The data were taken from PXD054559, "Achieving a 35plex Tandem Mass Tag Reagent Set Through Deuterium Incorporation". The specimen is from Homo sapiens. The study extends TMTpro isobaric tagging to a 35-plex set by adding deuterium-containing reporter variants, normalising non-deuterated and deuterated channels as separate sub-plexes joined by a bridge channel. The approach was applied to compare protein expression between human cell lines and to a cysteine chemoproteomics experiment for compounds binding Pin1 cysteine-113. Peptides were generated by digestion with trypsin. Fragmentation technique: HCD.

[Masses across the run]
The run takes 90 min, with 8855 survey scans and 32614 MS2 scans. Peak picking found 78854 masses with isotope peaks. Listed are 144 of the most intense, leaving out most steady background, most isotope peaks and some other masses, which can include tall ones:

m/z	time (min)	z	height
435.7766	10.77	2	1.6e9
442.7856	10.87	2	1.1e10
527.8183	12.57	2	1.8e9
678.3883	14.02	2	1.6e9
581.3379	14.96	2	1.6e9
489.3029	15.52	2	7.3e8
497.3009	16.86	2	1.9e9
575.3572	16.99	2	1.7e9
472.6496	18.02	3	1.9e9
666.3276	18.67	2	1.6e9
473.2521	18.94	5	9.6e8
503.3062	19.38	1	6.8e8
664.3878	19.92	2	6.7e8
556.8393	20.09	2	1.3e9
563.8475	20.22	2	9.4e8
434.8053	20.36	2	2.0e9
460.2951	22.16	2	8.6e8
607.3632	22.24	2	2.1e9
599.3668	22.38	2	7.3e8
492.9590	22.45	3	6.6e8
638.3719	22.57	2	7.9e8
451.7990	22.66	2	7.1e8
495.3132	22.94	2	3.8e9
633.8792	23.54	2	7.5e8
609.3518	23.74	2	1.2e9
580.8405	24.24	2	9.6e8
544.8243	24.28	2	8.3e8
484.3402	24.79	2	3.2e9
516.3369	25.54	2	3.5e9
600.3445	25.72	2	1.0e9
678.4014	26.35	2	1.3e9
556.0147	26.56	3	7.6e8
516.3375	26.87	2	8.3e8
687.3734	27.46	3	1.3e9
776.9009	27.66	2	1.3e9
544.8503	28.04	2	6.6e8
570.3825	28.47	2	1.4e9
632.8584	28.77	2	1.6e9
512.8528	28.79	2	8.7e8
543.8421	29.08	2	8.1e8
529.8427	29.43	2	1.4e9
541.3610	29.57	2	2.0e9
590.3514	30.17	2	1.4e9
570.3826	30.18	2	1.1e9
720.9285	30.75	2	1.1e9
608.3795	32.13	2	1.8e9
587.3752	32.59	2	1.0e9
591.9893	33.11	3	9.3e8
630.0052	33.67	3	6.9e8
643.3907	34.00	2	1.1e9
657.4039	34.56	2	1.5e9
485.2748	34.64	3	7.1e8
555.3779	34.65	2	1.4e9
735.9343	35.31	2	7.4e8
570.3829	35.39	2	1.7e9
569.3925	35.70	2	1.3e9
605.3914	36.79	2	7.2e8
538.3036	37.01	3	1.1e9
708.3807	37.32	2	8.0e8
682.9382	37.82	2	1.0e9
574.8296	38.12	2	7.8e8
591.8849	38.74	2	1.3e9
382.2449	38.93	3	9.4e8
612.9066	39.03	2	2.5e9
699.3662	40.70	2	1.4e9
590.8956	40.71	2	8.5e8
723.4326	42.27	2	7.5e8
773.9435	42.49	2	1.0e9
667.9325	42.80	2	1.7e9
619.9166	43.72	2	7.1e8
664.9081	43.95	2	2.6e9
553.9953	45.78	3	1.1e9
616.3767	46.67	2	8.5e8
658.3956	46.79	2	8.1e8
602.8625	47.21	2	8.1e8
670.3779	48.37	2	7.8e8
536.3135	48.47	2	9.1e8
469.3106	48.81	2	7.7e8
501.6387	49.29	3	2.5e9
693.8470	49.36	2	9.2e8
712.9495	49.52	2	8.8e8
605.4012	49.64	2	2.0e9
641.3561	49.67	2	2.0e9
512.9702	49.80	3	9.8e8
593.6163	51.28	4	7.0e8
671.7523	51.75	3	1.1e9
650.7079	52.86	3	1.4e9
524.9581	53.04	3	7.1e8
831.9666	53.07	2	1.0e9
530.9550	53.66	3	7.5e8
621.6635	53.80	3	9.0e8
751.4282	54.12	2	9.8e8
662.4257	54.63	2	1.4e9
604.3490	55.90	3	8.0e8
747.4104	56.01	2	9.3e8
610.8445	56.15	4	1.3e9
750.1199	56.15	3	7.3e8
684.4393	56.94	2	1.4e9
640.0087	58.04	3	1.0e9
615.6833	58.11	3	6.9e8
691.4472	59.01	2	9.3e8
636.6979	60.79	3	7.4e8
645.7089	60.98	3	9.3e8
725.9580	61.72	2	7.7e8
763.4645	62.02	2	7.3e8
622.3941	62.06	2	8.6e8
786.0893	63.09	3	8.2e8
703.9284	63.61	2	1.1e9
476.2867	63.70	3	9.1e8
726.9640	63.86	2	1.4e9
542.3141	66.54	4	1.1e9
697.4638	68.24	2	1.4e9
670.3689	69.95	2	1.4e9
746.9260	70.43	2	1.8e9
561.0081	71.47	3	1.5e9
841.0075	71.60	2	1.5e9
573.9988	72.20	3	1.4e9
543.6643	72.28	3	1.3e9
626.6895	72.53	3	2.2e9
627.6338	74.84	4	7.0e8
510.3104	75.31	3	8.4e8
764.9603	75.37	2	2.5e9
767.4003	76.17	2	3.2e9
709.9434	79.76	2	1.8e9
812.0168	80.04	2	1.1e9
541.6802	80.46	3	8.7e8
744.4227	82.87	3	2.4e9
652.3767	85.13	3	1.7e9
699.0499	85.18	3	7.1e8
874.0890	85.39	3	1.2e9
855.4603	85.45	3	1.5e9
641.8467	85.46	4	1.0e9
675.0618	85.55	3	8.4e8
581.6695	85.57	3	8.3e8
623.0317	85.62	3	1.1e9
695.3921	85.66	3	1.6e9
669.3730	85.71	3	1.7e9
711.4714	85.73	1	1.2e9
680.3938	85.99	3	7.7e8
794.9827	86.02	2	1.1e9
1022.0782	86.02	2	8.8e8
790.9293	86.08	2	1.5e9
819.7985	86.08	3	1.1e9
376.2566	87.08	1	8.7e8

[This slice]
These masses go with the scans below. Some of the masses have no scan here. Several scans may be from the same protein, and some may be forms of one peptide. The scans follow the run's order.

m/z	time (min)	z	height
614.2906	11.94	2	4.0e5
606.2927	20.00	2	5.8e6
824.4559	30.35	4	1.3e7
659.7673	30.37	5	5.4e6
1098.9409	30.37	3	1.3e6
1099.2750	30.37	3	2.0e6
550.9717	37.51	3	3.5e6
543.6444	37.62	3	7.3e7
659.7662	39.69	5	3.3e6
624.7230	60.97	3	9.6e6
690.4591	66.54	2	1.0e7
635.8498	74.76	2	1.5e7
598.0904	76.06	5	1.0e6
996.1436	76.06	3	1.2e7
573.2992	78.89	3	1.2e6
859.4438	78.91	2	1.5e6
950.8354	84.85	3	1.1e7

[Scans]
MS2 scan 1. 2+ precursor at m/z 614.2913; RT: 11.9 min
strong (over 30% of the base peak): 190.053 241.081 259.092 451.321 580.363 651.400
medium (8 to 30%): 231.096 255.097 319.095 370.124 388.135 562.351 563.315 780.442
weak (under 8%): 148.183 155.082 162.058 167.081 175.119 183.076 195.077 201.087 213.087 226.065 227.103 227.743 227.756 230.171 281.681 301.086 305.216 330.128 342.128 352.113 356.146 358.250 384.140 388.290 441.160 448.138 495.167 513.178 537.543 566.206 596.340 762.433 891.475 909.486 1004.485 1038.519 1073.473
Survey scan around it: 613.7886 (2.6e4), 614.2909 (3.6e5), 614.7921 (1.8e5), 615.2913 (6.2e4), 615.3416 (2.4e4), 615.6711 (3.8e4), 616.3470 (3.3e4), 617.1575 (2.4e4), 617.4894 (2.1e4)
Ranked matches:
* [+42.0106]-M[+15.9949]EEEAEK[+304.2071] (low)
* [+42.0106]-M[+15.9949]EEEEAK[+304.2071] (very low)
These differ by one swap of neighbours.
Peak identities (best match): y1 (451.32), y2 (580.36), y3 (651.40), y4 (780.44), y5 (909.49), y6 (1038.52), b1 (190.05), b2 (319.10), b3 (448.14), y2-H2O (562.35), y4-H2O (762.43), y5-H2O (891.48), b2-CH4SO (255.10), b2-H2O (301.09), b3-CH4SO (384.14), a1 (162.06), internal-EA-H2O (183.08), internal-EA (201.09), internal-EE-CO (231.10), internal-EE-H2O (241.08), internal-EE (259.09), internal-EEA (330.13), internal-EEE-H2O (370.12), internal-EEE (388.14), tag ion (305.22)

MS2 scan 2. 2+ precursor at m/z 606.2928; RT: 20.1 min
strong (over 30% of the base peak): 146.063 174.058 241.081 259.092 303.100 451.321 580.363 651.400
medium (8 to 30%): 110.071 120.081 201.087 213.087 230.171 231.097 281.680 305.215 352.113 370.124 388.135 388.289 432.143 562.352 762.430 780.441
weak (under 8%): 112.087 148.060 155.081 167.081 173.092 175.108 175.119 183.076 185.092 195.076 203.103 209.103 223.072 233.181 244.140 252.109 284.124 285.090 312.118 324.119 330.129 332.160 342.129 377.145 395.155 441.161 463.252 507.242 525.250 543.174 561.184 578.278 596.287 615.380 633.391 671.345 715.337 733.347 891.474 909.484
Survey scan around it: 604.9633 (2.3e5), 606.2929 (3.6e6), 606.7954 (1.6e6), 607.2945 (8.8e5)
Ranked matches:
* [+42.0106]-MEEEEAK[+304.2071] (moderate)
* [+42.0106]-MEEEAEK[+304.2071] (very low)
These differ by one swap of neighbours.
Source protein: Proteasome subunit beta type-7 (PSMB7, Q99436) (or a close relative), if the peptide is right
Peak identities (best match): y1 (451.32), y3 (651.40), y4 (780.44), y5 (909.48), b1 (174.06), b2 (303.10), b3 (432.14), b4 (561.18), y3-H2O (633.39), y4-H2O (762.43), y5-H2O (891.47), b2-H2O (285.09), b4-H2O (543.17), a1 (146.06), internal-EA-CO (173.09), internal-EA-H2O (183.08), internal-EA (201.09), internal-EE-CO (231.10), internal-EE-H2O (241.08), internal-EE (259.09), internal-EEA-H2O (312.12), internal-EEA (330.13), internal-EEE-H2O (370.12), internal-EEE (388.14), tag ion (305.22)

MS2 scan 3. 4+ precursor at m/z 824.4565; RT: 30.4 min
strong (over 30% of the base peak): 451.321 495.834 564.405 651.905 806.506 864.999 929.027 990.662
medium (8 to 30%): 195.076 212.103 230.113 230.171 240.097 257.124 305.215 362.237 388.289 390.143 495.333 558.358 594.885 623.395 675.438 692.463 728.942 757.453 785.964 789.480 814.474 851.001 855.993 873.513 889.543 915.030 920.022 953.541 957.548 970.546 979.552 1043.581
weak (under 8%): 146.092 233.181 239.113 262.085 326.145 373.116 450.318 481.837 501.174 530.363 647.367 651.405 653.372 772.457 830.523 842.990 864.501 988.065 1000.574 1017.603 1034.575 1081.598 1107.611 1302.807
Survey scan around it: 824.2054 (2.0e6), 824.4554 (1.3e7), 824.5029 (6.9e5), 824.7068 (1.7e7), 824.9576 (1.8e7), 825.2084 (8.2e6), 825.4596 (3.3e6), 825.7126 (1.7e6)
Ranked matches:
* [+304.2071]-GPVK[+304.2071]PTGGPGGGGTQTQQQM[+15.9949]NQLK[+304.2071] (very high)
Source protein: Probable ATP-dependent RNA helicase DDX6 (DDX6, P26196)
Peak identities: y1 (451.32), y2 (564.41), y3 (692.46), y4 (806.51), y5 (953.54), y6 (1081.60), b1 (362.24), b3 (558.36), b4 (990.66), b4²⁺ (495.83), b6²⁺ (594.89), b7²⁺ (623.40), b8 (1302.81), b8²⁺ (651.91), b10²⁺ (728.94), b11²⁺ (757.45), b12²⁺ (785.96), b13²⁺ (814.47), b14²⁺ (865.00), b15²⁺ (929.03), b16²⁺ (979.55), b17²⁺ (1043.58), b18²⁺ (1107.61), y3-NH3 (675.44), y4-NH3 (789.48), y5-CH4SO (889.54), y6-CH4SO (1017.60), b14-H2O²⁺ (855.99), b15-H2O²⁺ (920.02), b16-H2O²⁺ (970.55), b17-H2O²⁺ (1034.58), a3 (530.36), internal-GGP (212.10), internal-TQ (230.11), internal-QQ (257.12), internal-M[+15.9949]N (262.09), internal-PGGGG (326.15), internal-QM[+15.9949]N (390.14), tag ion (305.22)

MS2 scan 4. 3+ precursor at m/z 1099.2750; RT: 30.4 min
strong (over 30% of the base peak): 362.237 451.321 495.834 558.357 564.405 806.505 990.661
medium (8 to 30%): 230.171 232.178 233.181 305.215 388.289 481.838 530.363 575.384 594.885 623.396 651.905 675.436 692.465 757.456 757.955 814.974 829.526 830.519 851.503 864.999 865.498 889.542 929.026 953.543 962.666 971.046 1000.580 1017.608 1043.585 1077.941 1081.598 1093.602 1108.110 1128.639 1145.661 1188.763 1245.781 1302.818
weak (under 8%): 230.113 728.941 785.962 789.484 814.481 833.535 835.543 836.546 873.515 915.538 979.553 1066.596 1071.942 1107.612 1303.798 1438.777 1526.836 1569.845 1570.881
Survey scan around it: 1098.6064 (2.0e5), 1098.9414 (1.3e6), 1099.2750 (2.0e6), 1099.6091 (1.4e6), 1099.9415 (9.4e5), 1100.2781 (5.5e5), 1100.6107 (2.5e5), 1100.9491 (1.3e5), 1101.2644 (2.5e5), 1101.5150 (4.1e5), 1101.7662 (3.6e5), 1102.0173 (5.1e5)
Ranked matches:
* [+304.2071]-GPVK[+304.2071]PTGGPGGGGTQTQQQM[+15.9949]NQLK[+304.2071] as its M+1 isotope (very high)
Source protein: Probable ATP-dependent RNA helicase DDX6 (DDX6, P26196)
Peak identities: y1 (451.32), y2 (564.41), y3 (692.47), y4 (806.51), y5 (953.54), y6 (1081.60), y9 (1438.78), b1 (362.24), b3 (558.36), b4 (990.66), b4²⁺ (495.83), b6 (1188.76), b6²⁺ (594.89), b7 (1245.78), b7²⁺ (623.40), b8 (1302.82), b8²⁺ (651.91), b10²⁺ (728.94), b11²⁺ (757.46), b12²⁺ (785.96), b13²⁺ (814.48), b14²⁺ (865.00), b15²⁺ (929.03), b16²⁺ (979.55), b17²⁺ (1043.59), b18²⁺ (1107.61), y3-NH3 (675.44), y4-NH3 (789.48), y5-CH4SO (889.54), y6-CH4SO (1017.61), y7-CH4SO (1145.66), b16-NH3²⁺ (971.05), a3 (530.36), a4 (962.67), internal-TQ (230.11), tag ion (305.22), b11²⁺ M+1 (757.96), b14²⁺ M+1 (865.50), b18²⁺ M+1 (1108.11)

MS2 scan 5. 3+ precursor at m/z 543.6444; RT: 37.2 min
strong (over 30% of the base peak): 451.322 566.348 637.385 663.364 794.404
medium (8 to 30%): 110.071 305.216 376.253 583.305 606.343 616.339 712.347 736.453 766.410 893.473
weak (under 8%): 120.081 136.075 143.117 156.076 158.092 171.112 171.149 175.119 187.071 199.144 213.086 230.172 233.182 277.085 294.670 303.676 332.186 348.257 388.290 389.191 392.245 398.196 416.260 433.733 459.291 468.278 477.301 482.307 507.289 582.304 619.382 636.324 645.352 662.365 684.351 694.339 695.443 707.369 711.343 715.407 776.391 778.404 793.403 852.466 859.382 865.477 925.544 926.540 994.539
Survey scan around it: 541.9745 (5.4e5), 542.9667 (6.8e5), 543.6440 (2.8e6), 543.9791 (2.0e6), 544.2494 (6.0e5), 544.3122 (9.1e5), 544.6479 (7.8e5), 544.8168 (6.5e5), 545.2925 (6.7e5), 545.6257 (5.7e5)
Ranked matches:
* [+304.2071]-ATEGMVVADK[+304.2071] (very high)
Source protein: Proteasome subunit beta type-7 (PSMB7, Q99436)
Peak identities: y1 (451.32), y2 (566.35), y3 (637.39), y4 (736.45), b1 (376.25), b2 (477.30), b3 (606.34), b4 (663.36), b5 (794.40), b6 (893.47), b2-H2O (459.29), b4-H2O (645.35), b5-H2O (776.39), a1 (348.26), a5 (766.41), a6 (865.48), internal-VA-CO (143.12), internal-VA (171.11), internal-VV-CO (171.15), internal-EG (187.07), internal-VV (199.14), tag ion (305.22)

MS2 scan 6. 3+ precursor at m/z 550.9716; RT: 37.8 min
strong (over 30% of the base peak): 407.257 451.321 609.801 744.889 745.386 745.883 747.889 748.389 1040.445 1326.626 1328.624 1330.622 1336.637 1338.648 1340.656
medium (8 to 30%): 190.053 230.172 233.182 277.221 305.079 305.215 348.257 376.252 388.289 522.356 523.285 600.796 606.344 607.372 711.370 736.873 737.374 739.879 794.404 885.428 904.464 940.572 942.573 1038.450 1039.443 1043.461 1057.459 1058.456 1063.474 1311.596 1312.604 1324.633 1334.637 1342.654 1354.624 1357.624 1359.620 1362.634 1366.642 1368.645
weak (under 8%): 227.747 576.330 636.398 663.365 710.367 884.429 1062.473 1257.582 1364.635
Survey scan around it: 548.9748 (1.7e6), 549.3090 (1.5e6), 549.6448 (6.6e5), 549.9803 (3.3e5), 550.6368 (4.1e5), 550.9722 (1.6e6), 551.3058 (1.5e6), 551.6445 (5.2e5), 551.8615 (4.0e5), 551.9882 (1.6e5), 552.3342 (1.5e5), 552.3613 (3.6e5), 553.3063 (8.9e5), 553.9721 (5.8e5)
Ranked matches:
* [+304.2071]-ATEGMVVADK[+304.2071] with a sodium ion in place of a proton (+21.982 Da) (unlocalised) (very low)
Source protein: Proteasome subunit beta type-7 (PSMB7, Q99436), if the peptide is right
Peak identities: y1 (451.32), y7²⁺ (523.29), b1 (376.25), b3 (606.34), b4 (663.37), b5 (794.40), a1 (348.26), tag ion (305.22)

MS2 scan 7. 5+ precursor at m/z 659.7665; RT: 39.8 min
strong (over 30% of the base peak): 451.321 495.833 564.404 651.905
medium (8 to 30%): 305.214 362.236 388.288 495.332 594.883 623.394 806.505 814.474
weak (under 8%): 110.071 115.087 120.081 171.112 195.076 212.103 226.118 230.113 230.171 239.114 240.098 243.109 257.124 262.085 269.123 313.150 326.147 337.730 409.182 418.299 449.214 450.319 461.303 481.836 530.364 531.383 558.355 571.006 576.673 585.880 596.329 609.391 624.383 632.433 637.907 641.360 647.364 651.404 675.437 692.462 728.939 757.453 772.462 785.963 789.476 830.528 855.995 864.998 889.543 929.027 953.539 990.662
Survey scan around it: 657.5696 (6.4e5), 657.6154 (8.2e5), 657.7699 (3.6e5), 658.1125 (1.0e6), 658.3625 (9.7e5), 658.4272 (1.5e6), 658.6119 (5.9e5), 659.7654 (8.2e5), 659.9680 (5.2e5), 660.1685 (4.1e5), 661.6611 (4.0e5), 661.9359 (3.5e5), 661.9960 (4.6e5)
Same neutral mass as scan 3, in a different charge state, but 9 min later. Shared peaks include scan 3's b13²⁺, b14²⁺, b15²⁺, y1, y2, y3, y4 and y5.
Ranked matches:
* [+304.2071]-GPVK[+304.2071]PTGGPGGGGTQTQQQM[+15.9949]NQLK[+304.2071] (very high)
Source protein: Probable ATP-dependent RNA helicase DDX6 (DDX6, P26196)
Peak identities: y1 (451.32), y2 (564.40), y3 (692.46), y4 (806.51), y5 (953.54), b1 (362.24), b3 (558.36), b4 (990.66), b4²⁺ (495.83), b6²⁺ (594.88), b7²⁺ (623.39), b8²⁺ (651.91), b10²⁺ (728.94), b11²⁺ (757.45), b12²⁺ (785.96), b13²⁺ (814.47), b14²⁺ (865.00), b15²⁺ (929.03), y3-NH3 (675.44), y4-NH3 (789.48), y5-CH4SO (889.54), b6-H2O²⁺ (585.88), b14-H2O²⁺ (856.00), a3 (530.36), internal-GGP (212.10), internal-TQ (230.11), internal-NQ (243.11), internal-QQ (257.12), internal-M[+15.9949]N (262.09), internal-GGPG (269.12), internal-PTGG (313.15), internal-PGGGG (326.15), tag ion (305.21)

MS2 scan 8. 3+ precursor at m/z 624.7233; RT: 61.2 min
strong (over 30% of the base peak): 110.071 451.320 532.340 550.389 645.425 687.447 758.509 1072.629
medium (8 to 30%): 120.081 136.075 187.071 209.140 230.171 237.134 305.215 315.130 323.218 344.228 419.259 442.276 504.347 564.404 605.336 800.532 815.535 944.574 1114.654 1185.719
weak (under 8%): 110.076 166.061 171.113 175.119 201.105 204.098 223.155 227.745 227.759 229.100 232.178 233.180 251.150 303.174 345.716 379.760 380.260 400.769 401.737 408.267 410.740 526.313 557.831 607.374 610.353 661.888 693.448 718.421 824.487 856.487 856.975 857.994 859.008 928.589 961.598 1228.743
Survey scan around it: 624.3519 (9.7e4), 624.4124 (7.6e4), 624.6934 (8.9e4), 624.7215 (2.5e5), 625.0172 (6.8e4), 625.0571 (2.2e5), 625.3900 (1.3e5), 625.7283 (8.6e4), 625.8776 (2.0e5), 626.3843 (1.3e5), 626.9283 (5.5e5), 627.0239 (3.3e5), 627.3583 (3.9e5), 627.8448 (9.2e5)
Ranked matches:
* [+304.2071]-NILIGEQLHVK[+304.2071] (very high)
Source protein: Inactive tyrosine-protein kinase transmembrane receptor ROR1 (ROR1, Q01973)
Peak identities: y1 (451.32), y2 (550.39), y3 (687.45), y3²⁺ (344.23), y4 (800.53), y4²⁺ (400.77), y5 (928.59), y7 (1114.65), y7²⁺ (557.83), b1 (419.26), b2 (532.34), b3 (645.43), b4 (758.51), b5 (815.54), b6 (944.57), b7 (1072.63), b8 (1185.72), b9²⁺ (661.89), a2 (504.35), internal-IG (171.11), internal-GE (187.07), internal-HV-CO (209.14), internal-LH-CO (223.16), internal-HV (237.13), internal-LH (251.15), internal-GEQ (315.13), imm H (110.07), tag ion (305.22)

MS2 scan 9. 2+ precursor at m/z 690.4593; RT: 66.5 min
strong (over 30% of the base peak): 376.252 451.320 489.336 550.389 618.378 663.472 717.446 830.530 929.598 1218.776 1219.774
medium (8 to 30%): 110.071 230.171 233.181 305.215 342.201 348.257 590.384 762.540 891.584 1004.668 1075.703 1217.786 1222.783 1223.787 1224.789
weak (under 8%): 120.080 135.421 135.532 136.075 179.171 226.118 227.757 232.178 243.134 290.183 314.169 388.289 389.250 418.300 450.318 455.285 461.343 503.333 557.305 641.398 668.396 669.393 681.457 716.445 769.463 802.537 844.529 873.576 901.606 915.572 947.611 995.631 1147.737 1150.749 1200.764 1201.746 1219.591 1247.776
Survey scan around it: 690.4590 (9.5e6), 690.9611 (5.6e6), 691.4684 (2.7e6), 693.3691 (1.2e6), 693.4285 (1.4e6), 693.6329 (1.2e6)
Ranked matches:
* [+304.2071]-ALEVLVK[+304.2071] (very high)
Source protein: ATP-dependent RNA helicase DDX55 (DDX55, Q8NHQ9)
Peak identities: y1 (451.32), y2 (550.39), y3 (663.47), y4 (762.54), y5 (891.58), y6 (1004.67), b1 (376.25), b2 (489.34), b3 (618.38), b4 (717.45), b5 (830.53), b6 (929.60), y5-H2O (873.58), a1 (348.26), a2 (461.34), a3 (590.38), a5 (802.54), a6 (901.61), prec-H2O²⁺ (681.46), internal-LE (243.13), internal-LEV (342.20), internal-LEVL (455.29), tag ion (305.22)

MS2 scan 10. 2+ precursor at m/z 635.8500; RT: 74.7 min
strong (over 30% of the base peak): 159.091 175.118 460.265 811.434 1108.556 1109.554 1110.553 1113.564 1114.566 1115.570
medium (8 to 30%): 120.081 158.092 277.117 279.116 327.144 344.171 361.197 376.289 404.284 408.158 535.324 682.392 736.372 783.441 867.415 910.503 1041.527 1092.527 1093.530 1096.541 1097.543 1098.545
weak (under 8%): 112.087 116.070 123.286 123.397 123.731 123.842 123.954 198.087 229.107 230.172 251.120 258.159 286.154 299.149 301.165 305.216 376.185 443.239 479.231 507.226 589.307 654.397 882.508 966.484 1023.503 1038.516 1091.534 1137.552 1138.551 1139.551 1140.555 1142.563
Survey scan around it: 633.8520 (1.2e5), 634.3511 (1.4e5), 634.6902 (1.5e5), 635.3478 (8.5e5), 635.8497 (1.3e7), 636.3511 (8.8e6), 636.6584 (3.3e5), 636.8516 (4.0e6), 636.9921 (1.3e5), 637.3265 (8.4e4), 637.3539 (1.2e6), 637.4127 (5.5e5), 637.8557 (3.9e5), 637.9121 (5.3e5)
Ranked matches:
* [+304.2071]-VMFEVWR (very high)
Source protein: Nuclear cap-binding protein subunit 1 (NCBP1, Q09161)
Peak identities: y1 (175.12), y2 (361.20), y3 (460.27), y4 (589.31), y5 (736.37), y6 (867.42), b1 (404.28), b2 (535.32), b3 (682.39), b4 (811.43), b5 (910.50), y1-NH3 (158.09), y2-NH3 (344.17), y3-NH3 (443.24), y4-H2O²⁺ (286.15), a1 (376.29), a3 (654.40), a4 (783.44), a5 (882.51), internal-FEV (376.19), internal-MFE (408.16), internal-MFEV (507.23), imm R-NH3 (112.09), imm F (120.08), imm W (159.09), tag ion (305.22)

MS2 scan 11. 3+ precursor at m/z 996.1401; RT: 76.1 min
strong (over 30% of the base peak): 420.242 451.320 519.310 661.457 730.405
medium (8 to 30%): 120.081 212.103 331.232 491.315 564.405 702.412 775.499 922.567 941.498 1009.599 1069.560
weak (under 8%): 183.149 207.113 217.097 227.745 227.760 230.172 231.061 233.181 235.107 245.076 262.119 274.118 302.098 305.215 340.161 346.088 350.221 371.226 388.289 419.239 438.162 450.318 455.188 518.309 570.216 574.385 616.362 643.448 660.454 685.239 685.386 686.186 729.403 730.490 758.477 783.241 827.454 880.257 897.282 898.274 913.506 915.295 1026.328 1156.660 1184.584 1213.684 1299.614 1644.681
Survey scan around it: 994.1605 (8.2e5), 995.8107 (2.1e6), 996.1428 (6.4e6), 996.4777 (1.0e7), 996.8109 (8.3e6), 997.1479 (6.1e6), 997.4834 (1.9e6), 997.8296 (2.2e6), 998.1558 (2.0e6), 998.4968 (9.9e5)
Ranked matches:
* [+304.2071]-DVPNPNQDDDDDEGFSFNPLK[+304.2071] (very high)
Source protein: Nuclear cap-binding protein subunit 1 (NCBP1, Q09161)
Peak identities: y1 (451.32), y2 (564.41), y3 (661.46), y3²⁺ (331.23), y4 (775.50), y5 (922.57), y6 (1009.60), y7 (1156.66), y8 (1213.68), b1 (420.24), b2 (519.31), b3 (616.36), b4 (730.41), b5 (827.45), b6 (941.50), b7 (1069.56), b8 (1184.58), b9 (1299.61), b12 (1644.68), y3-H2O (643.45), y4-NH3 (758.48), a2 (491.32), a4 (702.41), a6 (913.51), internal-FS-CO (207.11), internal-PN (212.10), internal-FS-H2O (217.10), internal-DD (231.06), internal-FS (235.11), internal-DE (245.08), internal-FN (262.12), internal-DEG (302.10), internal-PNQ (340.16), internal-DDD (346.09), internal-PNQD (455.19), internal-PNQDD (570.22), internal-PNQDDD (685.24), imm F (120.08), tag ion (305.22)

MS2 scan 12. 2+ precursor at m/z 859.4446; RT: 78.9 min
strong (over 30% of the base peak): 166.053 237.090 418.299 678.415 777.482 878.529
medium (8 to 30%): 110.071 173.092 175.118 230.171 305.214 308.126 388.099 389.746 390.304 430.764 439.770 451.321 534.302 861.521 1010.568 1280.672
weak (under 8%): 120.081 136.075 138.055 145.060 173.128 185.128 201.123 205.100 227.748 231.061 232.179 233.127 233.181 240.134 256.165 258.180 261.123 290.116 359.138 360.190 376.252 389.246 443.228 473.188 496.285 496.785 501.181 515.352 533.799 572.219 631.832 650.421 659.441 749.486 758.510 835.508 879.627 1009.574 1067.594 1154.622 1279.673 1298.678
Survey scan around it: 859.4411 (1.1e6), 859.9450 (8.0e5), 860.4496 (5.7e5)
Ranked matches:
* [+304.2071]-LPYVTMGSGSLAAM[+15.9949] (very high)
Source protein: Proteasome subunit beta type-7 (PSMB7, Q99436)
Peak identities: y1 (166.05), y2 (237.09), y3 (308.13), b1 (418.30), b2 (515.35), b3 (678.42), b4 (777.48), b5 (878.53), b6 (1009.57), y2-CH4SO (173.09), y3-H2O (290.12), b10-H2O (1279.67), a1 (390.30), a3 (650.42), a4 (749.49), internal-GS (145.06), internal-VT-CO (173.13), internal-LA (185.13), internal-VT (201.12), internal-PY-CO (233.13), internal-LAA (256.17), internal-PY (261.12), internal-PYV (360.19), imm Y (136.08), tag ion (305.21)

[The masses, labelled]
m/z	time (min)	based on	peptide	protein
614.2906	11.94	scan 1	[+42.0106]-M[+15.9949]EEEAEK[+304.2071] (uncertain)	-
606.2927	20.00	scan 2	[+42.0106]-MEEEEAK[+304.2071] (uncertain)	PSMB7 (or a close relative), if the peptide is right
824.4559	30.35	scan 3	[+304.2071]-GPVK[+304.2071]PTGGPGGGGTQTQQQM[+15.9949]NQLK[+304.2071]	DDX6
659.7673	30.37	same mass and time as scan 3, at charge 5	[+304.2071]-GPVK[+304.2071]PTGGPGGGGTQTQQQM[+15.9949]NQLK[+304.2071]	DDX6
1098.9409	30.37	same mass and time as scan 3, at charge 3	[+304.2071]-GPVK[+304.2071]PTGGPGGGGTQTQQQM[+15.9949]NQLK[+304.2071]	DDX6
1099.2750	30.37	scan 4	[+304.2071]-GPVK[+304.2071]PTGGPGGGGTQTQQQM[+15.9949]NQLK[+304.2071] as its M+1 isotope	DDX6
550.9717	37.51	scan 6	[+304.2071]-ATEGMVVADK[+304.2071] plus a sodium ion in place of a proton (+21.982 Da), site not determined (only a guess)	PSMB7, if the peptide is right
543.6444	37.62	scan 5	[+304.2071]-ATEGMVVADK[+304.2071]	PSMB7
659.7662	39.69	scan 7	[+304.2071]-GPVK[+304.2071]PTGGPGGGGTQTQQQM[+15.9949]NQLK[+304.2071]	DDX6
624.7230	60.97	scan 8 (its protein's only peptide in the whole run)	[+304.2071]-NILIGEQLHVK[+304.2071]	ROR1 (rests on one peptide)
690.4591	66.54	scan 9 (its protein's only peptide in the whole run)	[+304.2071]-ALEVLVK[+304.2071]	DDX55 (rests on one peptide)
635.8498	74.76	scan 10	[+304.2071]-VMFEVWR	NCBP1
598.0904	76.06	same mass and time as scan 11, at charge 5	[+304.2071]-DVPNPNQDDDDDEGFSFNPLK[+304.2071]	NCBP1
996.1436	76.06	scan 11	[+304.2071]-DVPNPNQDDDDDEGFSFNPLK[+304.2071]	NCBP1
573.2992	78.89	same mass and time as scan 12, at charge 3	[+304.2071]-LPYVTMGSGSLAAM[+15.9949]	PSMB7
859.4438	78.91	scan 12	[+304.2071]-LPYVTMGSGSLAAM[+15.9949]	PSMB7
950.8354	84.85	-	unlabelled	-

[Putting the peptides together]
- Scans 5 and 12: 2 peptides of Proteasome subunit beta type-7 (PSMB7, Q99436). These scans cover residues 63-72 and 165-178 of its 277 residues. Scans 2 and 6 may belong here too.
- Scans 10 and 11: 2 peptides of Nuclear cap-binding protein subunit 1 (NCBP1, Q09161). These scans cover residues 523-543 and 589-595 of its 790 residues.